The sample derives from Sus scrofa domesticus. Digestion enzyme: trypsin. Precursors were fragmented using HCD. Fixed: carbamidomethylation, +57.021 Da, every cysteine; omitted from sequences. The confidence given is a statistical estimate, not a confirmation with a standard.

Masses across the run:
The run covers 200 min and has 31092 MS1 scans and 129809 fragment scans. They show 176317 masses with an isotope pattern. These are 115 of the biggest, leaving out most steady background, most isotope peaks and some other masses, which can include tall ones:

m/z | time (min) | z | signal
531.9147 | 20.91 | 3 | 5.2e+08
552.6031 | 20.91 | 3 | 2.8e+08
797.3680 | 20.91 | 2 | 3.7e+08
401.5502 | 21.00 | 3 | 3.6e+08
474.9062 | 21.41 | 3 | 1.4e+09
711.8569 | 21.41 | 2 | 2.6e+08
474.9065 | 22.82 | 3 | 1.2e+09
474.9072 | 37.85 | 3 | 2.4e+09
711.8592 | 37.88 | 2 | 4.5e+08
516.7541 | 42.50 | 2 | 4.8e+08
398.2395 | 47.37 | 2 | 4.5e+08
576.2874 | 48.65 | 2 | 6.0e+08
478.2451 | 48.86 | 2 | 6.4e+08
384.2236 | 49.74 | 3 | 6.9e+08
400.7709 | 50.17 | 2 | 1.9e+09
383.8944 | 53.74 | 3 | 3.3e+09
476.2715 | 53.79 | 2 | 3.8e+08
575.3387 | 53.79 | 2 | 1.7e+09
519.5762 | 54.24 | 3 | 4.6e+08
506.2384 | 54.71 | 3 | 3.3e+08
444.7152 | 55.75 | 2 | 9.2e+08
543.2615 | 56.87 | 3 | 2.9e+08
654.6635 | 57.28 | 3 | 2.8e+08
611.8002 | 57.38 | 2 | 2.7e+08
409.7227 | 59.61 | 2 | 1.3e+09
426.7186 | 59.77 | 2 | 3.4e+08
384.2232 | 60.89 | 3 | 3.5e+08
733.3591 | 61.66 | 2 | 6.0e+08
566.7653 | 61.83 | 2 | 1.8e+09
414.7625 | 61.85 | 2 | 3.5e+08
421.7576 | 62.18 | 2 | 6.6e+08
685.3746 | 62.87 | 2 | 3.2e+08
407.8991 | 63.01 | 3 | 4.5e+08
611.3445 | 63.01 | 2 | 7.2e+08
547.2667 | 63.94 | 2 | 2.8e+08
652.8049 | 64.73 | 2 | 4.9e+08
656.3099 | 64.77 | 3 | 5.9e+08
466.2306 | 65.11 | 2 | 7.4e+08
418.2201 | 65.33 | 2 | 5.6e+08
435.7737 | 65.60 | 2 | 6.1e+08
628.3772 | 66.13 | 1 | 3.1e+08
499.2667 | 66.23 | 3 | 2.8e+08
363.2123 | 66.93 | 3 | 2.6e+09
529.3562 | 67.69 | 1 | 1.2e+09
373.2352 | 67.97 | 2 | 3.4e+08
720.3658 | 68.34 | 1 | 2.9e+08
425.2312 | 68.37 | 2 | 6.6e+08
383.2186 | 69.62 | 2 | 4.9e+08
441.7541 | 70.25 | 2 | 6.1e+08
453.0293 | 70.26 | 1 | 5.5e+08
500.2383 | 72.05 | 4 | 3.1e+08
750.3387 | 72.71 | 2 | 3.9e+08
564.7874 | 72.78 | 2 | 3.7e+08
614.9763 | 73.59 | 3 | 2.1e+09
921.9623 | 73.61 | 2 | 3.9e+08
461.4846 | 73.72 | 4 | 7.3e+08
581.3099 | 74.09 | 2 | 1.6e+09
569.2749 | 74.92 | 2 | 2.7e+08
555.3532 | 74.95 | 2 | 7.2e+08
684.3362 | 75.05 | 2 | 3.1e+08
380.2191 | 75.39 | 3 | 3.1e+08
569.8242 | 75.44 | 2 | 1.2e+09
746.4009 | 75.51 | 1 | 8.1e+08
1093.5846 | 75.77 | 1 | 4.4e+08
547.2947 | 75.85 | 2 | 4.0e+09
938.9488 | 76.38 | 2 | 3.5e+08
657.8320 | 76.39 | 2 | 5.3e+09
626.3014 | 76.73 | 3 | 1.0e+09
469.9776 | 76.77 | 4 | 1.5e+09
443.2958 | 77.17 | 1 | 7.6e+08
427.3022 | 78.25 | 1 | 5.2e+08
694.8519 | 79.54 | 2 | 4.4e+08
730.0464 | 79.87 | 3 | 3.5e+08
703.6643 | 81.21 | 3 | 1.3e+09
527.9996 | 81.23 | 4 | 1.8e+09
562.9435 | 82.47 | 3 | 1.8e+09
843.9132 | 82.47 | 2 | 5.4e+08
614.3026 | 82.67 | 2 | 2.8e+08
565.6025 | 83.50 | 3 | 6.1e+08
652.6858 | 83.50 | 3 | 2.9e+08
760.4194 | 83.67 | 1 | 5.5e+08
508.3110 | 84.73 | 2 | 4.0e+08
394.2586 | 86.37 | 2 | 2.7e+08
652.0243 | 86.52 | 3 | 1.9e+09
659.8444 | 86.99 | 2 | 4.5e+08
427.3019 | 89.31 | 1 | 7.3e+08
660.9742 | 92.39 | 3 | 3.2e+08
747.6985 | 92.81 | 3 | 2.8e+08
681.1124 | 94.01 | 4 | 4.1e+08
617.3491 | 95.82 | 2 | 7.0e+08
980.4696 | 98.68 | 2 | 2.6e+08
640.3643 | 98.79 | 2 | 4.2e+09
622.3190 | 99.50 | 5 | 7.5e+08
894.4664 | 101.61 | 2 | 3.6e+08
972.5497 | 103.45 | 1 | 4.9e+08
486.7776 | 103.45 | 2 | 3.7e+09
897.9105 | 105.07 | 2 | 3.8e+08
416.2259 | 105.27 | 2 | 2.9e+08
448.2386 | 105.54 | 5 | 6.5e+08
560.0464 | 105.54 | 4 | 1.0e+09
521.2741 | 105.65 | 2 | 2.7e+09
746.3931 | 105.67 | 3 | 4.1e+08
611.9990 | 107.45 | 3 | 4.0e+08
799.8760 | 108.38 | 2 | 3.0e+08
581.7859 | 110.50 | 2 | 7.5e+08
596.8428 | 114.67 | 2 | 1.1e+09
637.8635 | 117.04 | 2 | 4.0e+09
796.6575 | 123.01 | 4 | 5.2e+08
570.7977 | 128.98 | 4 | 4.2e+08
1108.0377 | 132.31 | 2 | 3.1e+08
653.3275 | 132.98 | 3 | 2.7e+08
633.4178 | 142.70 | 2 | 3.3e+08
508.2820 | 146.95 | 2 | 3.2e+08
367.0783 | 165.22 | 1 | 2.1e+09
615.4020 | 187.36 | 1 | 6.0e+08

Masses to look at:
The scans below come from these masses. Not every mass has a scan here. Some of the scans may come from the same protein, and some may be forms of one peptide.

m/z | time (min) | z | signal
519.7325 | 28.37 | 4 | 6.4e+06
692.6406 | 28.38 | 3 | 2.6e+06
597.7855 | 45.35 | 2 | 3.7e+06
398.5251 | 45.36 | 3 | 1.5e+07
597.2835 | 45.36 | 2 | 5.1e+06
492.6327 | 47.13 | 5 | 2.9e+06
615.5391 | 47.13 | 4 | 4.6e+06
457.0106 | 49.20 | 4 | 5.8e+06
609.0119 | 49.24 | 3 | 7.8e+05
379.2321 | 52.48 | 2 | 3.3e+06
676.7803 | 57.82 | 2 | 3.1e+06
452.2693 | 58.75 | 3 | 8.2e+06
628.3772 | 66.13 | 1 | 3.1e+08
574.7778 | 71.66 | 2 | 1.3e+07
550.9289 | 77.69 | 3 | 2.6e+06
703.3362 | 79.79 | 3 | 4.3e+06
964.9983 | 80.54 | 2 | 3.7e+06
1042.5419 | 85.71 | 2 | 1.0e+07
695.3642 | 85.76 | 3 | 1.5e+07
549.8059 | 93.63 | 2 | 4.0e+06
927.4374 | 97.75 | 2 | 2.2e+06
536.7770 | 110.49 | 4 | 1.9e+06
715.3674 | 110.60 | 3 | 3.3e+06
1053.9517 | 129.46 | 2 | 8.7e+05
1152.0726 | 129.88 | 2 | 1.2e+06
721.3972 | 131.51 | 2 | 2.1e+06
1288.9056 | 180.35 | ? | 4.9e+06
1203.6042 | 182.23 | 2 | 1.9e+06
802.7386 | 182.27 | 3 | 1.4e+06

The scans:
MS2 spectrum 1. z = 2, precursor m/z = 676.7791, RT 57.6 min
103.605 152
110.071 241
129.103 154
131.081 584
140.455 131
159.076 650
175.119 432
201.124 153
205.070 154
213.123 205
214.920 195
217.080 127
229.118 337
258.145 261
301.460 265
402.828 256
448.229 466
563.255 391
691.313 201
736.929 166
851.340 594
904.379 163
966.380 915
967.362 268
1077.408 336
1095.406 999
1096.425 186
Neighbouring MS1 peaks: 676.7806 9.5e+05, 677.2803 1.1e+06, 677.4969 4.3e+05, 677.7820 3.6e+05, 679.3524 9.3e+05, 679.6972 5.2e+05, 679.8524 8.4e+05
Candidate peptides:
1. SAVEDCQDSWR, probability 99%
Annotated peaks:
103.605 152 ?
110.071 241 ?
129.103 154 ?
131.081 584 a2+
140.455 131 ?
159.076 650 b2+
175.119 432 y1+
201.124 153 int VE-CO
205.070 154 ?
213.123 205 ?
214.920 195 ?
217.080 127 ?
229.118 337 int VE
258.145 261 b3+
301.460 265 ?
402.828 256 ?
448.229 466 y3+
563.255 391 y4+
691.313 201 y5+
736.929 166 ?
851.340 594 y6+
904.379 163 ?
966.380 915 y7+
967.362 268 ?
1077.408 336 y8-H2O+
1095.406 999 y8+
1096.425 186 ?

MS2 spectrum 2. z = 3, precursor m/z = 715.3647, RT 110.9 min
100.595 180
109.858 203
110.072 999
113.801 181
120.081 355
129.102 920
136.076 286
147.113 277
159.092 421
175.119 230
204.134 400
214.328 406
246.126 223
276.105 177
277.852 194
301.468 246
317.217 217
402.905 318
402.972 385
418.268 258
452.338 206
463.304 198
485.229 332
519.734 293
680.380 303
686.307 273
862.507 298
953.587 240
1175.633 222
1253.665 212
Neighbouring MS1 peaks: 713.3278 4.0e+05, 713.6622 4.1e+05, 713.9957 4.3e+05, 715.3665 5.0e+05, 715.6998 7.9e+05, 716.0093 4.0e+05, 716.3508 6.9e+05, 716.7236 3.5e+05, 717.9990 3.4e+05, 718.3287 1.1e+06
Candidate peptides:
1. KVCIDSEHSVDTLLETLGK, probability 90%
Annotated peaks:
100.595 180 ?
109.858 203 ?
110.072 999 Imm-H
113.801 181 ?
120.081 355 ?
129.102 920 y1-H2O+
136.076 286 ?
147.113 277 y1+
159.092 421 ?
175.119 230 ?
204.134 400 y2+
214.328 406 ?
246.126 223 ?
276.105 177 ?
277.852 194 ?
301.468 246 ?
317.217 217 y3+
402.905 318 ?
402.972 385 ?
418.268 258 y4+
452.338 206 ?
463.304 198 ?
485.229 332 b8++
519.734 293 b9-H2O++
680.380 303 ?
686.307 273 b12++
862.507 298 ?
953.587 240 ?
1175.633 222 y11+
1253.665 212 ?

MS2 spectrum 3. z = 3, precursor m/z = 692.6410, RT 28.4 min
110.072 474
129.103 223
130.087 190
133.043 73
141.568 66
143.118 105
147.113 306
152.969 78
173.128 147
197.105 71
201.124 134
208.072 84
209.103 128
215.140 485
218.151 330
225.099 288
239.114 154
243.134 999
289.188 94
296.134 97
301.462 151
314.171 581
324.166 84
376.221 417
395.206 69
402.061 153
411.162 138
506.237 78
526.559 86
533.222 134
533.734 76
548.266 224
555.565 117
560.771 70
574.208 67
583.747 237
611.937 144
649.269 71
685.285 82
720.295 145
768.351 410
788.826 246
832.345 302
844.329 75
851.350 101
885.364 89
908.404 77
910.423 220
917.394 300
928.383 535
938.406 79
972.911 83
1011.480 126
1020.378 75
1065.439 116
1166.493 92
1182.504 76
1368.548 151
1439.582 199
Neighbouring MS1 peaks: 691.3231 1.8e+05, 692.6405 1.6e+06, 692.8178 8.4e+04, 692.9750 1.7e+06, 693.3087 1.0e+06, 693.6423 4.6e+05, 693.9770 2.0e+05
Candidate peptides:
1. LEAVSHASDTHCGYGDSAAK, probability 99%
Annotated peaks:
110.072 474 Imm-H
129.103 223 y1-H2O+
130.087 190 y1-NH3+
133.043 73 Imm-C(cam)
141.568 66 ?
143.118 105 ?
147.113 306 y1+
152.969 78 ?
173.128 147 ?
197.105 71 int SH-CO
201.124 134 y2-NH3+
208.072 84 ?
209.103 128 int HA
215.140 485 a2+
218.151 330 y2+
225.099 288 int SH
239.114 154 int TH
243.134 999 b2+
289.188 94 y3+
296.134 97 int SHA
301.462 151 ?
314.171 581 b3+
324.166 84 int VSH
376.221 417 y4+
395.206 69 int AVSH
402.061 153 ?
411.162 138 int HASD
506.237 78 b10++
526.559 86 ?
533.222 134 y10++
533.734 76 ?
548.266 224 y6+
555.565 117 ?
560.771 70 ?
574.208 67 ?
583.747 237 y11++
611.937 144 ?
649.269 71 ?
685.285 82 ?
720.295 145 y14++
768.351 410 y8+
788.826 246 y15++
832.345 302 y16++
844.329 75 ?
851.350 101 ?
885.364 89 b17-H2O++
908.404 77 ?
910.423 220 b9+
917.394 300 y18++
928.383 535 y9+
938.406 79 ?
972.911 83 y19-H2O++
1011.480 126 b10+
1020.378 75 ?
1065.439 116 y10+
1166.493 92 y11+
1182.504 76 ?
1368.548 151 y13+
1439.582 199 y14+

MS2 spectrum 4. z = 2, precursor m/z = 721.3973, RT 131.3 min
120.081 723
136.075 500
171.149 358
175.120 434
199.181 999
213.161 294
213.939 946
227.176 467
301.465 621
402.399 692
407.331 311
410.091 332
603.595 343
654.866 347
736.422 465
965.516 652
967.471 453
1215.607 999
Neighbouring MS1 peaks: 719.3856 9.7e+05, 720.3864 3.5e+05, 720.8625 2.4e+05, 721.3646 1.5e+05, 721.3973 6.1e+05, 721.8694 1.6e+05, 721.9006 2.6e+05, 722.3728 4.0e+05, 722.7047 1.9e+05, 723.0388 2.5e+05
Candidate peptides:
1. IISYTQGFMLLR, probability 90%
Annotated peaks:
120.081 723 Imm-F
136.075 500 Imm-Y
171.149 358 ?
175.120 434 y1+
199.181 999 a2+
213.161 294 ?
213.939 946 ?
227.176 467 b2+
301.465 621 ?
402.399 692 ?
407.331 311 ?
410.091 332 ?
603.595 343 ?
654.866 347 ?
736.422 465 y6+
965.516 652 y8+
967.471 453 ?
1215.607 999 y10+

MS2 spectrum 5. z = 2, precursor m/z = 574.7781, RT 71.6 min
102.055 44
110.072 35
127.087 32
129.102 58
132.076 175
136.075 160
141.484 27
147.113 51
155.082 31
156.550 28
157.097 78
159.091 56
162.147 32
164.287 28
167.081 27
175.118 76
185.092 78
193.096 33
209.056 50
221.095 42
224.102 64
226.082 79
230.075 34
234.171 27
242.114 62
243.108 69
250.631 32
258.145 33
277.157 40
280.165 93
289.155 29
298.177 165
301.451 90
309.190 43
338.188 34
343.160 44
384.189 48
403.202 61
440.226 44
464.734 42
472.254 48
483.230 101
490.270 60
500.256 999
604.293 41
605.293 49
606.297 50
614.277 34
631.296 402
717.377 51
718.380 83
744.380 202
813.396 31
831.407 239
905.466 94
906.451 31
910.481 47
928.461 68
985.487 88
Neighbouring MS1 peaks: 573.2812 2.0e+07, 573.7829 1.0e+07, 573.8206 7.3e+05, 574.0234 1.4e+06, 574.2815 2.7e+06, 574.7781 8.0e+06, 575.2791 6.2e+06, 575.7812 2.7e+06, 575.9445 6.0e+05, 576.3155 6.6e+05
Candidate peptides:
1. YGPSLMPGGNR, probability 99%
Annotated peaks:
102.055 44 ?
110.072 35 ?
127.087 32 int GP-CO
129.102 58 ?
132.076 175 ?
136.075 160 Imm-Y
141.484 27 ?
147.113 51 ?
155.082 31 int GP
156.550 28 ?
157.097 78 int PS-CO
159.091 56 ?
162.147 32 ?
164.287 28 ?
167.081 27 int PS-H2O
175.118 76 y1+
185.092 78 int PS
193.096 33 a2+
209.056 50 ?
221.095 42 b2+
224.102 64 int GPS-H2O
226.082 79 ?
230.075 34 ?
234.171 27 ?
242.114 62 int GPS
243.108 69 ?
250.631 32 y5++
258.145 33 ?
277.157 40 ?
280.165 93 int PSL-H2O
289.155 29 ?
298.177 165 int PSL
301.451 90 ?
309.190 43 ?
338.188 34 ?
343.160 44 ?
384.189 48 ?
403.202 61 y4+
440.226 44 ?
464.734 42 y9++
472.254 48 ?
483.230 101 y5-NH3+
490.270 60 ?
500.256 999 y5+
604.293 41 ?
605.293 49 ?
606.297 50 ?
614.277 34 y6-NH3+
631.296 402 y6+
717.377 51 ?
718.380 83 ?
744.380 202 y7+
813.396 31 y8-H2O+
831.407 239 y8+
905.466 94 ?
906.451 31 ?
910.481 47 ?
928.461 68 y9+
985.487 88 y10+

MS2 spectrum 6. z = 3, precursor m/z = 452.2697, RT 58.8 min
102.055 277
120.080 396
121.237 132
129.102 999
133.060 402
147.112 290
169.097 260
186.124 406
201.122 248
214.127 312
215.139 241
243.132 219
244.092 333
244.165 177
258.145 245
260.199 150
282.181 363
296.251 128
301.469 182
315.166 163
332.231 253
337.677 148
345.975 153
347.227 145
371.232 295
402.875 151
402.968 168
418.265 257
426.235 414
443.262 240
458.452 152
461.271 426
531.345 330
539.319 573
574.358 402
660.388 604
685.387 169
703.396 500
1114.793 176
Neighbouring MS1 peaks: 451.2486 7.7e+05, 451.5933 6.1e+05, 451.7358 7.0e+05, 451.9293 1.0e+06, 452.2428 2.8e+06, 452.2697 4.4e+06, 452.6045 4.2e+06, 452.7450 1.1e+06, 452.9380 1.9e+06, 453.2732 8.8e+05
Candidate peptides:
1. KEPALLELEGKK, probability 99%
Annotated peaks:
102.055 277 Imm-E
120.080 396 ?
121.237 132 ?
129.102 999 y1-H2O+
133.060 402 ?
147.112 290 y1+
169.097 260 b3-H2O++
186.124 406 ?
201.122 248 ?
214.127 312 ?
215.139 241 ?
243.132 219 ?
244.092 333 ?
244.165 177 ?
258.145 245 b2+
260.199 150 ?
282.181 363 int PAL
296.251 128 ?
301.469 182 ?
315.166 163 int EGK
332.231 253 y3+
337.677 148 ?
345.975 153 ?
347.227 145 ?
371.232 295 ?
402.875 151 ?
402.968 168 ?
418.265 257 ?
426.235 414 b4+
443.262 240 y4-H2O+
458.452 152 ?
461.271 426 y4+
531.345 330 ?
539.319 573 b5+
574.358 402 y5+
660.388 604 ?
685.387 169 y6-H2O+
703.396 500 y6+
1114.793 176 ?

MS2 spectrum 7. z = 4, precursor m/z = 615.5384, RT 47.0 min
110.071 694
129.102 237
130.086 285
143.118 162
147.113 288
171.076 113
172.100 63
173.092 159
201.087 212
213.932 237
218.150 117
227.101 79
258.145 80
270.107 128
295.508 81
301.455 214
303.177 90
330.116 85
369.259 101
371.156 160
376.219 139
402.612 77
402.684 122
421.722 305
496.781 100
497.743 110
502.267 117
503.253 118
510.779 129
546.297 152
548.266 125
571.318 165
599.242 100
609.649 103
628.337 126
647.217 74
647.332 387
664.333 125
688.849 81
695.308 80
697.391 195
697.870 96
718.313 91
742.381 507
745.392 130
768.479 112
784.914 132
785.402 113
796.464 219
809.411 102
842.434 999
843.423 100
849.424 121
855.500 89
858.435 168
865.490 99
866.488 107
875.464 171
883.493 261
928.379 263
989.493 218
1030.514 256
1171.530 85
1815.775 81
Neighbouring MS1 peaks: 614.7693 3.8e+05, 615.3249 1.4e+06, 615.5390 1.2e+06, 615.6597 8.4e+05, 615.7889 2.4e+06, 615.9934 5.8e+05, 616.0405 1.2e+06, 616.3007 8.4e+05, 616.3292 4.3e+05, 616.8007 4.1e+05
Compared with scan 3, this peptide measures about 383.22 Da heavier. Shared peaks include scan 3's y1+, y2+, y4+, y6+ and y9+. Moved by the same mass: that scan's b3+ to 697.391 (b7+ here).
Candidate peptides:
1. AVGRLEAVSHASDTHCGYGDSAAK, probability 90%
Annotated peaks:
110.071 694 Imm-H
129.102 237 y1-H2O+
130.086 285 y1-NH3+
143.118 162 a2+
147.113 288 y1+
171.076 113 ?
172.100 63 ?
173.092 159 ?
201.087 212 ?
213.932 237 ?
218.150 117 y2+
227.101 79 ?
258.145 80 int AVS
270.107 128 ?
295.508 81 ?
301.455 214 ?
303.177 90 ?
330.116 85 ?
369.259 101 ?
371.156 160 ?
376.219 139 y4+
402.612 77 ?
402.684 122 ?
421.722 305 ?
496.781 100 ?
497.743 110 ?
502.267 117 b10-NH3++
503.253 118 ?
510.779 129 b10++
546.297 152 b11++
548.266 125 y6+
571.318 165 ?
599.242 100 ?
609.649 103 ?
628.337 126 ?
647.217 74 ?
647.332 387 b13++
664.333 125 ?
688.849 81 b14-H2O++
695.308 80 b20+++
697.391 195 b7+
697.870 96 ?
718.313 91 ?
742.381 507 ?
745.392 130 ?
768.479 112 ?
784.914 132 ?
785.402 113 ?
796.464 219 b8+
809.411 102 ?
842.434 999 ?
843.423 100 ?
849.424 121 ?
855.500 89 a9+
858.435 168 ?
865.490 99 b9-H2O+
866.488 107 b9-H2O+ isotope
875.464 171 ?
883.493 261 b9+
928.379 263 y9+
989.493 218 ?
1030.514 256 ?
1171.530 85 ?
1815.775 81 y18-H2O+

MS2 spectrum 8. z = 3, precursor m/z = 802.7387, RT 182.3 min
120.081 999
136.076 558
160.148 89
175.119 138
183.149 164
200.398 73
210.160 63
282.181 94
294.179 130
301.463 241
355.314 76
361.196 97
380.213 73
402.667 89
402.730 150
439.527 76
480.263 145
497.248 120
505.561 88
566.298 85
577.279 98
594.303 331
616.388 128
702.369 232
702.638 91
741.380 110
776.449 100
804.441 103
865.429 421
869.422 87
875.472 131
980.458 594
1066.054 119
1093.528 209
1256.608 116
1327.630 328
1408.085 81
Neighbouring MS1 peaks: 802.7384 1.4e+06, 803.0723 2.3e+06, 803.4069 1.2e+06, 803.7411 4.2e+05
Candidate peptides:
1. GAFPPVWNPIAYLDYNNLWR, probability 99%
Annotated peaks:
120.081 999 Imm-F
136.076 558 Imm-Y
160.148 89 ?
175.119 138 y1+
183.149 164 ?
200.398 73 ?
210.160 63 ?
282.181 94 int PIA
294.179 130 int PPV
301.463 241 ?
355.314 76 ?
361.196 97 y2+
380.213 73 ?
402.667 89 ?
402.730 150 ?
439.527 76 ?
480.263 145 int PPVW
497.248 120 int PVWN
505.561 88 ?
566.298 85 ?
577.279 98 ?
594.303 331 int PPVWN
616.388 128 ?
702.369 232 y5+
702.638 91 ?
741.380 110 ?
776.449 100 ?
804.441 103 ?
865.429 421 y6+
869.422 87 b8+
875.472 131 ?
980.458 594 y7+
1066.054 119 y17++
1093.528 209 y8+
1256.608 116 y9+
1327.630 328 y10+
1408.085 81 ?

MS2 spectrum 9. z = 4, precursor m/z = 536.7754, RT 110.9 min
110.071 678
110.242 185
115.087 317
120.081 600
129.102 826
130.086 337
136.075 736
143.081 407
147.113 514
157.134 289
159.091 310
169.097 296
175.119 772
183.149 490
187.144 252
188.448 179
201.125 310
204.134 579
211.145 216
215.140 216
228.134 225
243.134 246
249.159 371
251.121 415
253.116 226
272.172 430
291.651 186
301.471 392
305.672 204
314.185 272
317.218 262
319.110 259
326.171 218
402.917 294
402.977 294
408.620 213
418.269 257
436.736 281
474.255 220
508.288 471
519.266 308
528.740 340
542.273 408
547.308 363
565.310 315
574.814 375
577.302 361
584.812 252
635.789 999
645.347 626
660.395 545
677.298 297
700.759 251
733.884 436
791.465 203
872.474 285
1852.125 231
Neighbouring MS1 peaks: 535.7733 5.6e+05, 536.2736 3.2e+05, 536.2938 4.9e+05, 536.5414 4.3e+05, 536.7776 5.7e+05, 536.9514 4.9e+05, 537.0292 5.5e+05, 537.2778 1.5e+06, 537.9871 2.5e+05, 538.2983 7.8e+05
Same neutral mass as scan 2, at another charge and at about the same time. The peaks in common include scan 2's y1+, y2+, y3+ and y4+.
Candidate peptides:
1. KVCIDSEHSVDTLLETLGK, probability 90%
Annotated peaks:
110.071 678 Imm-H
110.242 185 ?
115.087 317 ?
120.081 600 ?
129.102 826 y1-H2O+
130.086 337 y1-NH3+
136.075 736 ?
143.081 407 ?
147.113 514 y1+
157.134 289 ?
159.091 310 ?
169.097 296 ?
175.119 772 ?
183.149 490 ?
187.144 252 ?
188.448 179 ?
201.125 310 y4-NH3++
204.134 579 y2+
211.145 216 b2-NH3+
215.140 216 ?
228.134 225 ?
243.134 246 ?
249.159 371 ?
251.121 415 ?
253.116 226 ?
272.172 430 ?
291.651 186 ?
301.471 392 ?
305.672 204 ?
314.185 272 ?
317.218 262 y3+
319.110 259 ?
326.171 218 ?
402.917 294 ?
402.977 294 ?
408.620 213 ?
418.269 257 y4+
436.736 281 ?
474.255 220 ?
508.288 471 ?
519.266 308 ?
528.740 340 b9++
542.273 408 ?
547.308 363 y5+
565.310 315 ?
574.814 375 ?
577.302 361 ?
584.812 252 ?
635.789 999 b11++
645.347 626 ?
660.395 545 y6+
677.298 297 ?
700.759 251 ?
733.884 436 ?
791.465 203 ?
872.474 285 ?
1852.125 231 ?

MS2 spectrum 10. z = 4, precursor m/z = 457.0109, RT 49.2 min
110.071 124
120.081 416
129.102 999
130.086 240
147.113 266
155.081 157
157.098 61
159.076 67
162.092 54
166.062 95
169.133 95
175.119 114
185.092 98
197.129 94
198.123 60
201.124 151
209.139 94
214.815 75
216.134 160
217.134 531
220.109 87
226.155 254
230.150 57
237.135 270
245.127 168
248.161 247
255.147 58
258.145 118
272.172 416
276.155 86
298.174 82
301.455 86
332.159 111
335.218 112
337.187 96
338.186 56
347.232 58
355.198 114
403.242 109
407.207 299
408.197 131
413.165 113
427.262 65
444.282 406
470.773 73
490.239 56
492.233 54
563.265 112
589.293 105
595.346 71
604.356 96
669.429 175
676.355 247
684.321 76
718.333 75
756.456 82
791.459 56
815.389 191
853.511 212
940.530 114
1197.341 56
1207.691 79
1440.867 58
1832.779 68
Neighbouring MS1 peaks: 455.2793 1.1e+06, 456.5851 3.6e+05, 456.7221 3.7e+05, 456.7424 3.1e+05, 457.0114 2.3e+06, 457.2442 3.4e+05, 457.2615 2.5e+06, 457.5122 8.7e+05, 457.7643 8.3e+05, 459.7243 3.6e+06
Candidate peptides:
1. PFSASKPGISPSPKPVTK, probability 99%
Annotated peaks:
110.071 124 ?
120.081 416 Imm-F
129.102 999 y1-H2O+
130.086 240 y1-NH3+
147.113 266 y1+
155.081 157 ?
157.098 61 ?
159.076 67 ?
162.092 54 ?
166.062 95 ?
169.133 95 ?
175.119 114 ?
185.092 98 ?
197.129 94 ?
198.123 60 ?
201.124 151 ?
209.139 94 ?
214.815 75 ?
216.134 160 ?
217.134 531 a2+
220.109 87 ?
226.155 254 ?
230.150 57 y2-H2O+
237.135 270 ?
245.127 168 b2+
248.161 247 y2+
255.147 58 ?
258.145 118 int GIS
272.172 416 ?
276.155 86 ?
298.174 82 int ISP
301.455 86 ?
332.159 111 b3+
335.218 112 y6++
337.187 96 ?
338.186 56 ?
347.232 58 y3+
355.198 114 int PGIS
403.242 109 y12+++
407.207 299 ?
408.197 131 ?
413.165 113 ?
427.262 65 y8++
444.282 406 y4+
470.773 73 y9++
490.239 56 ?
492.233 54 ?
563.265 112 ?
589.293 105 ?
595.346 71 y12-H2O++
604.356 96 y12++
669.429 175 y6+
676.355 247 ?
684.321 76 ?
718.333 75 ?
756.456 82 y7+
791.459 56 ?
815.389 191 ?
853.511 212 y8+
940.530 114 y9+
1197.341 56 ?
1207.691 79 y12+
1440.867 58 ?
1832.779 68 ?

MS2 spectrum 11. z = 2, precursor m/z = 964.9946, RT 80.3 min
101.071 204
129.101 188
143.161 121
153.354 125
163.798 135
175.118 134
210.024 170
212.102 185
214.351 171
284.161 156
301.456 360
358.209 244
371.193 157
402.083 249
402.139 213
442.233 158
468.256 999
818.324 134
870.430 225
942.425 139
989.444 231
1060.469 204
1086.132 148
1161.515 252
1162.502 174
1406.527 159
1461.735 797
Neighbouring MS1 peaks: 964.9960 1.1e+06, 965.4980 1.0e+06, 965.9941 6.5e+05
Candidate peptides:
1. LEQALLVTASQCQQPNK via the M+1 peak, probability 90%
Annotated peaks:
101.071 204 Imm-Q
129.101 188 y1-H2O+
143.161 121 ?
153.354 125 ?
163.798 135 ?
175.118 134 ?
210.024 170 ?
212.102 185 ?
214.351 171 ?
284.161 156 ?
301.456 360 ?
358.209 244 y3+
371.193 157 b3+
402.083 249 ?
402.139 213 ?
442.233 158 b4+
468.256 999 y4-H2O+
818.324 134 ?
870.430 225 ?
942.425 139 ?
989.444 231 y8+
1060.469 204 y9+
1086.132 148 ?
1161.515 252 y10+
1162.502 174 ?
1406.527 159 ?
1461.735 797 ?

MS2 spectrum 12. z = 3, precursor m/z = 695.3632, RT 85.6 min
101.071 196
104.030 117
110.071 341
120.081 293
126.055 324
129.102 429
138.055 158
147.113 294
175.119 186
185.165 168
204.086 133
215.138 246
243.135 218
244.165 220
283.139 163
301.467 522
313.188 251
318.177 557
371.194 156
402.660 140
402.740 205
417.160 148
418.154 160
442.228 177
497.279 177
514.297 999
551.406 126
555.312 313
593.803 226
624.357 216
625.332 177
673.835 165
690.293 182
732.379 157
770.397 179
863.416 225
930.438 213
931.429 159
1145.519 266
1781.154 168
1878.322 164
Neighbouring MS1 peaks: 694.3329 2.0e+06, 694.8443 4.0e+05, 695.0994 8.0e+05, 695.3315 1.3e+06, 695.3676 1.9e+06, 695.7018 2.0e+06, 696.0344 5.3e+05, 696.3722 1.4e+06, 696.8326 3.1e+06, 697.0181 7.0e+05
Candidate peptides:
1. LEQALLVTASQCQQPVGNK, probability 99%
Annotated peaks:
101.071 196 Imm-Q
104.030 117 ?
110.071 341 ?
120.081 293 ?
126.055 324 ?
129.102 429 y1-H2O+
138.055 158 ?
147.113 294 y1+
175.119 186 ?
185.165 168 ?
204.086 133 ?
215.138 246 a2+
243.135 218 b2+
244.165 220 ?
283.139 163 ?
301.467 522 ?
313.188 251 int QAL
318.177 557 y3+
371.194 156 b3+
402.660 140 ?
402.740 205 ?
417.160 148 ?
418.154 160 ?
442.228 177 b4+
497.279 177 y5-NH3+
514.297 999 y5+
551.406 126 ?
555.312 313 b5+
593.803 226 ?
624.357 216 ?
625.332 177 y6-NH3+
673.835 165 ?
690.293 182 ?
732.379 157 ?
770.397 179 ?
863.416 225 ?
930.438 213 y8+
931.429 159 ?
1145.519 266 y10+
1781.154 168 ?
1878.322 164 ?

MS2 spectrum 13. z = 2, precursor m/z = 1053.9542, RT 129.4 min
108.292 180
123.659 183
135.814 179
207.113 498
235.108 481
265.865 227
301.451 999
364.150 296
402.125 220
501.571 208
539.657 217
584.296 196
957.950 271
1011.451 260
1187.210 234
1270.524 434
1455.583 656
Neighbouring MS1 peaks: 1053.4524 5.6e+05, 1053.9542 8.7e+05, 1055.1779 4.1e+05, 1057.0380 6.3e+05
Candidate peptides:
1. SFESTVGQGSDTYMYMFR via the M+1 peak, probability 90%
Annotated peaks:
108.292 180 ?
123.659 183 ?
135.814 179 ?
207.113 498 a2+
235.108 481 b2+
265.865 227 ?
301.451 999 ?
364.150 296 b3+
402.125 220 ?
501.571 208 ?
539.657 217 ?
584.296 196 ?
957.950 271 ?
1011.451 260 y7+
1187.210 234 ?
1270.524 434 y10+
1455.583 656 ?

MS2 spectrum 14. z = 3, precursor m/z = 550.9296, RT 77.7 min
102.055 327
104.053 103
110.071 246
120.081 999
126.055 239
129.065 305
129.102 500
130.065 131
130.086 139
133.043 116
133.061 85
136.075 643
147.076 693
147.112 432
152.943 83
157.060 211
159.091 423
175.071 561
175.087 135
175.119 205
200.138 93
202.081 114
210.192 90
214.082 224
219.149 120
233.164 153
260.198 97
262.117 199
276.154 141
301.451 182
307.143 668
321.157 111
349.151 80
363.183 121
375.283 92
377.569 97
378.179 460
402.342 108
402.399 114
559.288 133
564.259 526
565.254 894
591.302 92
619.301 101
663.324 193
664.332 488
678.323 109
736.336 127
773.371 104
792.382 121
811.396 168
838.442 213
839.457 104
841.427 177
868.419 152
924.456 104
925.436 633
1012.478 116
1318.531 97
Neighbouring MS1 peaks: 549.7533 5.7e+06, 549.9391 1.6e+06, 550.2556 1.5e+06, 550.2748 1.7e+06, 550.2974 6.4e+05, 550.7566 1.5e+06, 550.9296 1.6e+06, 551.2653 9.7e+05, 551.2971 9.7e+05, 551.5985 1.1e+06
Candidate peptides:
1. KLGEMWNNLSDSEK, probability 99%
Annotated peaks:
102.055 327 Imm-E
104.053 103 Imm-M
110.071 246 ?
120.081 999 ?
126.055 239 ?
129.065 305 ?
129.102 500 y1-H2O+
130.065 131 ?
130.086 139 y1-NH3+
133.043 116 ?
133.061 85 ?
136.075 643 ?
147.076 693 ?
147.112 432 y1+
152.943 83 ?
157.060 211 ?
159.091 423 Imm-W
175.071 561 ?
175.087 135 ?
175.119 205 ?
200.138 93 ?
202.081 114 ?
210.192 90 ?
214.082 224 ?
219.149 120 ?
233.164 153 ?
260.198 97 ?
262.117 199 ?
276.154 141 y2+
301.451 182 ?
307.143 668 ?
321.157 111 ?
349.151 80 ?
363.183 121 y3+
375.283 92 ?
377.569 97 ?
378.179 460 ?
402.342 108 ?
402.399 114 ?
559.288 133 b5+
564.259 526 ?
565.254 894 y5+
591.302 92 ?
619.301 101 ?
663.324 193 ?
664.332 488 ?
678.323 109 y6+
736.336 127 ?
773.371 104 ?
792.382 121 y7+
811.396 168 ?
838.442 213 ?
839.457 104 ?
841.427 177 ?
868.419 152 ?
924.456 104 ?
925.436 633 ?
1012.478 116 ?
1318.531 97 ?

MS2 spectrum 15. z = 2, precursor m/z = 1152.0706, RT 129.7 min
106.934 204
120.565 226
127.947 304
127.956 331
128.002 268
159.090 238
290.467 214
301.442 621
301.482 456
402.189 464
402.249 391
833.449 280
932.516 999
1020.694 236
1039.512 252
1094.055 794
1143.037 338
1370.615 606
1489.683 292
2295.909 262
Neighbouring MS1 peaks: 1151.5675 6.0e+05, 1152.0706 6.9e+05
Candidate peptides:
1. DIWLREPESEDVPAFEITR via the M+1 peak, probability 60%
Annotated peaks:
106.934 204 ?
120.565 226 ?
127.947 304 ?
127.956 331 ?
128.002 268 ?
159.090 238 Imm-W
290.467 214 ?
301.442 621 ?
301.482 456 ?
402.189 464 ?
402.249 391 ?
833.449 280 y7+
932.516 999 y8+
1020.694 236 ?
1039.512 252 b8+
1094.055 794 y18++
1143.037 338 ?
1370.615 606 b11+
1489.683 292 ?
2295.909 262 ?

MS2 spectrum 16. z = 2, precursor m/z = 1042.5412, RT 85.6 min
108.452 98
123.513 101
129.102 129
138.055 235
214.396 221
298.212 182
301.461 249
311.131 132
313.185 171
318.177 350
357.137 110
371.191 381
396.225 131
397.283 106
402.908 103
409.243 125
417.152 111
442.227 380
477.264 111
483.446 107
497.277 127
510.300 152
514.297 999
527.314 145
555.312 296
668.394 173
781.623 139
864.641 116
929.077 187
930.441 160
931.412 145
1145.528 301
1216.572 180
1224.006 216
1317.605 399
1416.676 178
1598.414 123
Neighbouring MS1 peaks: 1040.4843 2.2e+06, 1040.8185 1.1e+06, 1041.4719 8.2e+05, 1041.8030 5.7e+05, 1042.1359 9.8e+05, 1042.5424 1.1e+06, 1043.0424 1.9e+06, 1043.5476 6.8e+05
The same neutral mass as scan 12, in a different charge state and at about the same time. The peaks in common include scan 12's b3+, b4+, b5+, y3+, y5+, y8+ and y10+.
Candidate peptides:
1. LEQALLVTASQCQQPVGNK, probability 99%
Annotated peaks:
108.452 98 ?
123.513 101 ?
129.102 129 y1-H2O+
138.055 235 ?
214.396 221 ?
298.212 182 int ALL
301.461 249 ?
311.131 132 ?
313.185 171 int QAL
318.177 350 y3+
357.137 110 ?
371.191 381 b3+
396.225 131 ?
397.283 106 ?
402.908 103 ?
409.243 125 ?
417.152 111 int QCQ
442.227 380 b4+
477.264 111 ?
483.446 107 ?
497.277 127 y5-NH3+
510.300 152 ?
514.297 999 y5+
527.314 145 a5+
555.312 296 b5+
668.394 173 b6+
781.623 139 ?
864.641 116 ?
929.077 187 ?
930.441 160 y8+
931.412 145 ?
1145.528 301 y10+
1216.572 180 y11+
1224.006 216 ?
1317.605 399 y12+
1416.676 178 y13+
1598.414 123 ?

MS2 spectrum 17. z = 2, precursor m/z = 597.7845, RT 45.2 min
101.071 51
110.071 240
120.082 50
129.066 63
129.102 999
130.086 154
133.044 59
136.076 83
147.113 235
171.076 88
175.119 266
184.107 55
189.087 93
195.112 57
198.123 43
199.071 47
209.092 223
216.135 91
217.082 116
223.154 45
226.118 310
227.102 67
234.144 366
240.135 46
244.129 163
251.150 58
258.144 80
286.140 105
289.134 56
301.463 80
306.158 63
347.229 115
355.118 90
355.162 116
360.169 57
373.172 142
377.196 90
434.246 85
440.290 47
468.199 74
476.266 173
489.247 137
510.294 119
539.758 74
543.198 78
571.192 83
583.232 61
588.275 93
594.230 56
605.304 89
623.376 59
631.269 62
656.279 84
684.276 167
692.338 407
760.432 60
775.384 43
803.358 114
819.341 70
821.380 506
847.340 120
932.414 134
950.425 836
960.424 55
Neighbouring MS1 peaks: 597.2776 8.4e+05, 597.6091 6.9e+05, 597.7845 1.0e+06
Candidate peptides:
1. TDGCHIYLSK via the M+1 peak, probability 99%
Annotated peaks:
101.071 51 ?
110.071 240 Imm-H
120.082 50 ?
129.066 63 ?
129.102 999 y1-H2O+
130.086 154 y1-NH3+
133.044 59 Imm-C(cam)
136.076 83 Imm-Y
147.113 235 y1+
171.076 88 ?
175.119 266 ?
184.107 55 ?
189.087 93 a2+
195.112 57 ?
198.123 43 ?
199.071 47 b2-H2O+
209.092 223 ?
216.135 91 y2-H2O+
217.082 116 b2+
223.154 45 ?
226.118 310 ?
227.102 67 ?
234.144 366 y2+
240.135 46 ?
244.129 163 ?
251.150 58 ?
258.144 80 ?
286.140 105 ?
289.134 56 ?
301.463 80 ?
306.158 63 ?
347.229 115 y3+
355.118 90 int GCH
355.162 116 ?
360.169 57 ?
373.172 142 ?
377.196 90 ?
434.246 85 ?
440.290 47 ?
468.199 74 int GCHI
476.266 173 ?
489.247 137 y8++
510.294 119 y4+
539.758 74 ?
543.198 78 a5+
571.192 83 b5+
583.232 61 ?
588.275 93 parent-H2O++
594.230 56 ?
605.304 89 ?
623.376 59 y5+
631.269 62 ?
656.279 84 a6+
684.276 167 b6+
692.338 407 ?
760.432 60 y6+
775.384 43 ?
803.358 114 ?
819.341 70 a7+
821.380 506 ?
847.340 120 b7+
932.414 134 ?
950.425 836 ?
960.424 55 b8+

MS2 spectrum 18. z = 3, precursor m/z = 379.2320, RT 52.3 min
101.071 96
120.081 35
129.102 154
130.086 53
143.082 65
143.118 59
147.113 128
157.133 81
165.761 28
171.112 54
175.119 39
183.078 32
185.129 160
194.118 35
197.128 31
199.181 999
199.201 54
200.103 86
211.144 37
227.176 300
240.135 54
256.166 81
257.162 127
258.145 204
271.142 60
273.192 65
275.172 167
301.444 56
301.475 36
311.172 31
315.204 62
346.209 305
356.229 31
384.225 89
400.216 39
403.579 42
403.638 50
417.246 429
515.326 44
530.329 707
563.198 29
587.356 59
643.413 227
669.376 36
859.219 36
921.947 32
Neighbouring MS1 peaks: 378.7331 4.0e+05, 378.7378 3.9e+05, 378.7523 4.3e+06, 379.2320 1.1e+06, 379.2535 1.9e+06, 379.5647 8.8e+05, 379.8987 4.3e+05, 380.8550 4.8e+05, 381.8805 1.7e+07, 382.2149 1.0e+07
Candidate peptides:
1. KKVSSGGVFVK, probability 30%
Annotated peaks:
101.071 96 ?
120.081 35 Imm-F
129.102 154 b2++
130.086 53 y1-NH3+
143.082 65 ?
143.118 59 ?
147.113 128 y1+
157.133 81 ?
165.761 28 ?
171.112 54 ?
175.119 39 ?
183.078 32 ?
185.129 160 ?
194.118 35 ?
197.128 31 y3++
199.181 999 ?
199.201 54 ?
200.103 86 ?
211.144 37 ?
227.176 300 ?
240.135 54 ?
256.166 81 ?
257.162 127 ?
258.145 204 ?
271.142 60 ?
273.192 65 ?
275.172 167 y5++
301.444 56 ?
301.475 36 ?
311.172 31 ?
315.204 62 int KVS
346.209 305 ?
356.229 31 ?
384.225 89 ?
400.216 39 ?
403.579 42 ?
403.638 50 ?
417.246 429 ?
515.326 44 ?
530.329 707 b5+
563.198 29 ?
587.356 59 b6+
643.413 227 ?
669.376 36 ?
859.219 36 ?
921.947 32 ?

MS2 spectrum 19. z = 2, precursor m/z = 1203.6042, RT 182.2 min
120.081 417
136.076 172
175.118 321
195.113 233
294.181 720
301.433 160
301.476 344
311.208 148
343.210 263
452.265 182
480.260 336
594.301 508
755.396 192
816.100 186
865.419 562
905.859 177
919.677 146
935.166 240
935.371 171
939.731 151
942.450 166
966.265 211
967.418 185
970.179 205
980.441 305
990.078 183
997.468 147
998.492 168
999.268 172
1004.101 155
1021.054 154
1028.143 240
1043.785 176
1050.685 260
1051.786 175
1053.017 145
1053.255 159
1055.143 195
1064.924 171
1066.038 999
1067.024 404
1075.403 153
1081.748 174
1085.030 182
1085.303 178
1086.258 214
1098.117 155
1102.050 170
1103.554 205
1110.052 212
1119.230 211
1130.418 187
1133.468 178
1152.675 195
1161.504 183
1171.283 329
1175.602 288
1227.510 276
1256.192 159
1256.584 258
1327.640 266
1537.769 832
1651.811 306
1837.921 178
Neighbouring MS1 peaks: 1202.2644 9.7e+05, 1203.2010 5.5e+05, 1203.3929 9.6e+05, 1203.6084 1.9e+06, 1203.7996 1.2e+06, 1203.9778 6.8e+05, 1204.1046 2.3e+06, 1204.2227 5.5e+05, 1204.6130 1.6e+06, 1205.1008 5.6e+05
Same neutral mass as scan 8, at another charge and at about the same time. Shared peaks include scan 8's y1+, y6+, y7+, y9+, y10+ and y17++.
Candidate peptides:
1. GAFPPVWNPIAYLDYNNLWR, probability 90%
Annotated peaks:
120.081 417 Imm-F
136.076 172 Imm-Y
175.118 321 y1+
195.113 233 ?
294.181 720 int PPV
301.433 160 ?
301.476 344 ?
311.208 148 ?
343.210 263 ?
452.265 182 ?
480.260 336 int PPVW
594.301 508 int PPVWN
755.396 192 b7+
816.100 186 ?
865.419 562 y6+
905.859 177 ?
919.677 146 ?
935.166 240 ?
935.371 171 ?
939.731 151 ?
942.450 166 ?
966.265 211 ?
967.418 185 ?
970.179 205 ?
980.441 305 y7+
990.078 183 ?
997.468 147 ?
998.492 168 ?
999.268 172 ?
1004.101 155 ?
1021.054 154 ?
1028.143 240 ?
1043.785 176 ?
1050.685 260 ?
1051.786 175 ?
1053.017 145 ?
1053.255 159 ?
1055.143 195 ?
1064.924 171 ?
1066.038 999 y17++
1067.024 404 ?
1075.403 153 ?
1081.748 174 ?
1085.030 182 ?
1085.303 178 ?
1086.258 214 ?
1098.117 155 ?
1102.050 170 ?
1103.554 205 ?
1110.052 212 ?
1119.230 211 ?
1130.418 187 ?
1133.468 178 ?
1152.675 195 ?
1161.504 183 ?
1171.283 329 ?
1175.602 288 ?
1227.510 276 ?
1256.192 159 ?
1256.584 258 y9+
1327.640 266 y10+
1537.769 832 y12+
1651.811 306 y13+
1837.921 178 y14+

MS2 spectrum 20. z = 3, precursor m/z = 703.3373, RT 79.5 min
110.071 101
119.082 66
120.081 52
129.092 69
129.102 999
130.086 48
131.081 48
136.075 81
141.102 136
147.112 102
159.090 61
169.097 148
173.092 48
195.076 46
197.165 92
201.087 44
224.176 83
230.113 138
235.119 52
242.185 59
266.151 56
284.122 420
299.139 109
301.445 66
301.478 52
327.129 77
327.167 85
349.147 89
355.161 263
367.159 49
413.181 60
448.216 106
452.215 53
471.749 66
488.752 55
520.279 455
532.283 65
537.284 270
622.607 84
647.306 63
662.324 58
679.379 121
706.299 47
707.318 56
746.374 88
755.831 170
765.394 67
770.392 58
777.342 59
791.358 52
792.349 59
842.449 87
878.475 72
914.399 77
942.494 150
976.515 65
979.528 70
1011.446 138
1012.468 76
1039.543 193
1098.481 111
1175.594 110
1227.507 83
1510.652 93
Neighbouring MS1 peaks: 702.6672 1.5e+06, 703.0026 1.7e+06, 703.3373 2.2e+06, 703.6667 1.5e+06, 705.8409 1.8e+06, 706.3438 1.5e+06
Candidate peptides:
1. KIPADAPWESPHAEEWDK via the M+2 peak, probability 99%
Annotated peaks:
110.071 101 Imm-H
119.082 66 ?
120.081 52 ?
129.092 69 ?
129.102 999 y1-H2O+
130.086 48 y1-NH3+
131.081 48 ?
136.075 81 ?
141.102 136 ?
147.112 102 y1+
159.090 61 Imm-W
169.097 148 ?
173.092 48 ?
195.076 46 ?
197.165 92 ?
201.087 44 ?
224.176 83 b2-H2O+
230.113 138 ?
235.119 52 ?
242.185 59 b2+
266.151 56 ?
284.122 420 int PAD
299.139 109 ?
301.445 66 ?
301.478 52 ?
327.129 77 ?
327.167 85 ?
349.147 89 ?
355.161 263 int PADA
367.159 49 ?
413.181 60 int PWE
448.216 106 y3+
452.215 53 int PADAP
471.749 66 ?
488.752 55 ?
520.279 455 ?
532.283 65 ?
537.284 270 ?
622.607 84 ?
647.306 63 ?
662.324 58 ?
679.379 121 ?
706.299 47 y5+
707.318 56 ?
746.374 88 ?
755.831 170 y12++
765.394 67 ?
770.392 58 ?
777.342 59 y6+
791.358 52 y13++
792.349 59 ?
842.449 87 ?
878.475 72 ?
914.399 77 y7+
942.494 150 ?
976.515 65 ?
979.528 70 ?
1011.446 138 y8+
1012.468 76 ?
1039.543 193 ?
1098.481 111 y9+
1175.594 110 ?
1227.507 83 y10+
1510.652 93 y12+

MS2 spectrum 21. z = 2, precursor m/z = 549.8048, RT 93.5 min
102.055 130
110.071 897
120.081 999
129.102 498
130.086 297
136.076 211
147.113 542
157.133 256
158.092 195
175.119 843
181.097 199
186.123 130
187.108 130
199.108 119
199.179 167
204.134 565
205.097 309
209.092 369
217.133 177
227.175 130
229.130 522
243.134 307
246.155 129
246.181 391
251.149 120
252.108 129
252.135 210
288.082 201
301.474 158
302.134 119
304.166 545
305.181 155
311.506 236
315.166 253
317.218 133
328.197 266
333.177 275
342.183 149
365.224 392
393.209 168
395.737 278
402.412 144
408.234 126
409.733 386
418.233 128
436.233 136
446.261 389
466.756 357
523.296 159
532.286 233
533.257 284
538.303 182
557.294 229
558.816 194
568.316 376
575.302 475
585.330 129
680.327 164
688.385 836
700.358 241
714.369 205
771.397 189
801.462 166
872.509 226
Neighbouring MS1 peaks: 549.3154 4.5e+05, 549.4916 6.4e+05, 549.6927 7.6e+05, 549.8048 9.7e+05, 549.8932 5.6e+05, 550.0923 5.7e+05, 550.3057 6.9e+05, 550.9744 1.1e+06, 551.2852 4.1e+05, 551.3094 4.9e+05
Candidate peptides:
1. EPALLELEGK, probability 99%
Annotated peaks:
102.055 130 a1+
110.071 897 ?
120.081 999 ?
129.102 498 y1-H2O+
130.086 297 y1-NH3+
136.076 211 ?
147.113 542 y1+
157.133 256 ?
158.092 195 ?
175.119 843 ?
181.097 199 ?
186.123 130 y2-H2O+
187.108 130 y2-NH3+
199.108 119 a2+
199.179 167 ?
204.134 565 y2+
205.097 309 ?
209.092 369 b2-H2O+
217.133 177 ?
227.175 130 ?
229.130 522 ?
243.134 307 ?
246.155 129 ?
246.181 391 ?
251.149 120 ?
252.108 129 ?
252.135 210 ?
288.082 201 ?
301.474 158 ?
302.134 119 ?
304.166 545 ?
305.181 155 ?
311.506 236 ?
315.166 253 y3-H2O+
317.218 133 ?
328.197 266 ?
333.177 275 y3+
342.183 149 ?
365.224 392 ?
393.209 168 b4-H2O+
395.737 278 ?
402.412 144 ?
408.234 126 ?
409.733 386 ?
418.233 128 ?
436.233 136 ?
446.261 389 y4+
466.756 357 ?
523.296 159 ?
532.286 233 ?
533.257 284 ?
538.303 182 ?
557.294 229 y5-H2O+
558.816 194 ?
568.316 376 ?
575.302 475 y5+
585.330 129 ?
680.327 164 ?
688.385 836 y6+
700.358 241 ?
714.369 205 ?
771.397 189 ?
801.462 166 ?
872.509 226 y8+

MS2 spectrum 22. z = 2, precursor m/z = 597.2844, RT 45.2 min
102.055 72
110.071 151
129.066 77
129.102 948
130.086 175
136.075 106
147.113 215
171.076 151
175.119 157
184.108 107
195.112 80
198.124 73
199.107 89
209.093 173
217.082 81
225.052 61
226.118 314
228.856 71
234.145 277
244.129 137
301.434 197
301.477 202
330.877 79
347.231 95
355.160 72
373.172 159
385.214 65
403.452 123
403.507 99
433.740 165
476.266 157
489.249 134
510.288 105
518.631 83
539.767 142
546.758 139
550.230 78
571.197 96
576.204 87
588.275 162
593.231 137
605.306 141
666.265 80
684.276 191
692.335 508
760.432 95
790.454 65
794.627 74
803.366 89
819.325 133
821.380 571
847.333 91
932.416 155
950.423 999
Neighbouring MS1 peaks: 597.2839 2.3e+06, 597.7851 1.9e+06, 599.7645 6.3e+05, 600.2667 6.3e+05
Candidate peptides:
1. TDGCHIYLSK, probability 99%
Annotated peaks:
102.055 72 ?
110.071 151 Imm-H
129.066 77 ?
129.102 948 y1-H2O+
130.086 175 y1-NH3+
136.075 106 Imm-Y
147.113 215 y1+
171.076 151 ?
175.119 157 ?
184.108 107 ?
195.112 80 ?
198.124 73 ?
199.107 89 ?
209.093 173 ?
217.082 81 b2+
225.052 61 ?
226.118 314 ?
228.856 71 ?
234.145 277 y2+
244.129 137 ?
301.434 197 ?
301.477 202 ?
330.877 79 ?
347.231 95 y3+
355.160 72 ?
373.172 159 ?
385.214 65 ?
403.452 123 ?
403.507 99 ?
433.740 165 ?
476.266 157 ?
489.249 134 y8++
510.288 105 y4+
518.631 83 ?
539.767 142 ?
546.758 139 y9++
550.230 78 ?
571.197 96 b5+
576.204 87 ?
588.275 162 parent-H2O++
593.231 137 ?
605.306 141 ?
666.265 80 b6-H2O+
684.276 191 b6+
692.335 508 ?
760.432 95 y6+
790.454 65 ?
794.627 74 ?
803.366 89 ?
819.325 133 ?
821.380 571 ?
847.333 91 b7+
932.416 155 ?
950.423 999 ?

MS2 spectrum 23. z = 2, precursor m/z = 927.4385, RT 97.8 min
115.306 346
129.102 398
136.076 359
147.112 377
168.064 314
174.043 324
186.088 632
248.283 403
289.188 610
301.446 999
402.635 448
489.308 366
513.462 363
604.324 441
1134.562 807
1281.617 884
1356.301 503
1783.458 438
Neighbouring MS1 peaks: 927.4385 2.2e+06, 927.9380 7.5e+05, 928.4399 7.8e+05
Candidate peptides:
1. GQNSWFDSTQVDTVAAK, probability 90%
Annotated peaks:
115.306 346 ?
129.102 398 y1-H2O+
136.076 359 ?
147.112 377 y1+
168.064 314 ?
174.043 324 ?
186.088 632 b2+
248.283 403 ?
289.188 610 y3+
301.446 999 ?
402.635 448 ?
489.308 366 y5+
513.462 363 ?
604.324 441 y6+
1134.562 807 y11+
1281.617 884 y12+
1356.301 503 ?
1783.458 438 ?

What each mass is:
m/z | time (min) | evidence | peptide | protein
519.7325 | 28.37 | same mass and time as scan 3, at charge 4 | LEAVSHASDTHCGYGDSAAK | Adenylyl cyclase-associated protein (A0A480VUQ3)
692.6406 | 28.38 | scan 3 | LEAVSHASDTHCGYGDSAAK | Adenylyl cyclase-associated protein (A0A480VUQ3)
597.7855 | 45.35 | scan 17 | TDGCHIYLSK via the M+1 peak | Adenylyl cyclase-associated protein (A0A480VUQ3)
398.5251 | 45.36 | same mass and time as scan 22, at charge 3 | TDGCHIYLSK | Adenylyl cyclase-associated protein (A0A480VUQ3)
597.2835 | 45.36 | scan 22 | TDGCHIYLSK | Adenylyl cyclase-associated protein (A0A480VUQ3)
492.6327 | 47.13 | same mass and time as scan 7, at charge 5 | AVGRLEAVSHASDTHCGYGDSAAK | Adenylyl cyclase-associated protein (A0A480VUQ3)
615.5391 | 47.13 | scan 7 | AVGRLEAVSHASDTHCGYGDSAAK | Adenylyl cyclase-associated protein (A0A480VUQ3)
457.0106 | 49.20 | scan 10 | PFSASKPGISPSPKPVTK | Adenylyl cyclase-associated protein (A0A480VUQ3)
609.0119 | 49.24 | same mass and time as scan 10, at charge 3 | PFSASKPGISPSPKPVTK | Adenylyl cyclase-associated protein (A0A480VUQ3)
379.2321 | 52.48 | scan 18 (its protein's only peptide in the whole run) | KKVSSGGVFVK (only a guess) | Ankyrin repeat domain 42 (A0A4X1UBL1), if the peptide is right (rests on one peptide)
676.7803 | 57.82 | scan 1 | SAVEDCQDSWR | 6-phosphogluconate dehydrogenase, decarboxylating (A0A8D0T0X3)
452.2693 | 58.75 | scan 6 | KEPALLELEGKK | Adenylyl cyclase-associated protein (A0A480VUQ3)
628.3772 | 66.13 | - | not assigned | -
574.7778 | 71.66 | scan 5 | YGPSLMPGGNR | 6-phosphogluconate dehydrogenase, decarboxylating (A0A8D0T0X3)
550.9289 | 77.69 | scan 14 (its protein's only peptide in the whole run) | KLGEMWNNLSDSEK | HMGB3 (rests on one peptide)
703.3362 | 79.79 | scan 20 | KIPADAPWESPHAEEWDK via the M+2 peak | MAOA
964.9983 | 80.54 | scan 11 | LEQALLVTASQCQQPNK via the M+1 peak | a variant or close relative of Adenylyl cyclase-associated protein (A0A480VUQ3)
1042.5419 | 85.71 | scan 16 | LEQALLVTASQCQQPVGNK | Adenylyl cyclase-associated protein (A0A480VUQ3)
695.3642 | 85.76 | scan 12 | LEQALLVTASQCQQPVGNK | Adenylyl cyclase-associated protein (A0A480VUQ3)
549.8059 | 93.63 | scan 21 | EPALLELEGK | Adenylyl cyclase-associated protein (A0A480VUQ3)
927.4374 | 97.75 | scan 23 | GQNSWFDSTQVDTVAAK | SLC3A2
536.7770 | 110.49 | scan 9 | KVCIDSEHSVDTLLETLGK | ATOX1
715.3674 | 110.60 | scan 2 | KVCIDSEHSVDTLLETLGK | ATOX1
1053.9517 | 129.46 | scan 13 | SFESTVGQGSDTYMYMFR via the M+1 peak | M6PR
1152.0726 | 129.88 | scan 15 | DIWLREPESEDVPAFEITR via the M+1 peak (uncertain) | MAOA, if the peptide is right
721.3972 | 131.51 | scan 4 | IISYTQGFMLLR | 6-phosphogluconate dehydrogenase, decarboxylating (A0A8D0T0X3)
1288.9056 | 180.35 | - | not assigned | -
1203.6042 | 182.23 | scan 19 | GAFPPVWNPIAYLDYNNLWR | MAOA
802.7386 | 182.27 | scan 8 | GAFPPVWNPIAYLDYNNLWR | MAOA

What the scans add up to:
- Scans 1, 4 and 5: 3 peptides of 6-phosphogluconate dehydrogenase, decarboxylating (A0A8D0T0X3). These scans cover residues 137-147, 366-377 and 431-441 of its 517 residues.
- Scans 3, 6, 7, 10, 11, 12, 16, 17, 21 and 22: 8 peptides of Adenylyl cyclase-associated protein (A0A480VUQ3) or of its close relatives.
- Scans 8, 19 and 20: 2 peptides of Amine oxidase [flavin-containing] A (MAOA, Q6Q2J0). These scans cover residues 110-129 and 137-154 of its 527 residues. Scan 15 may belong here too.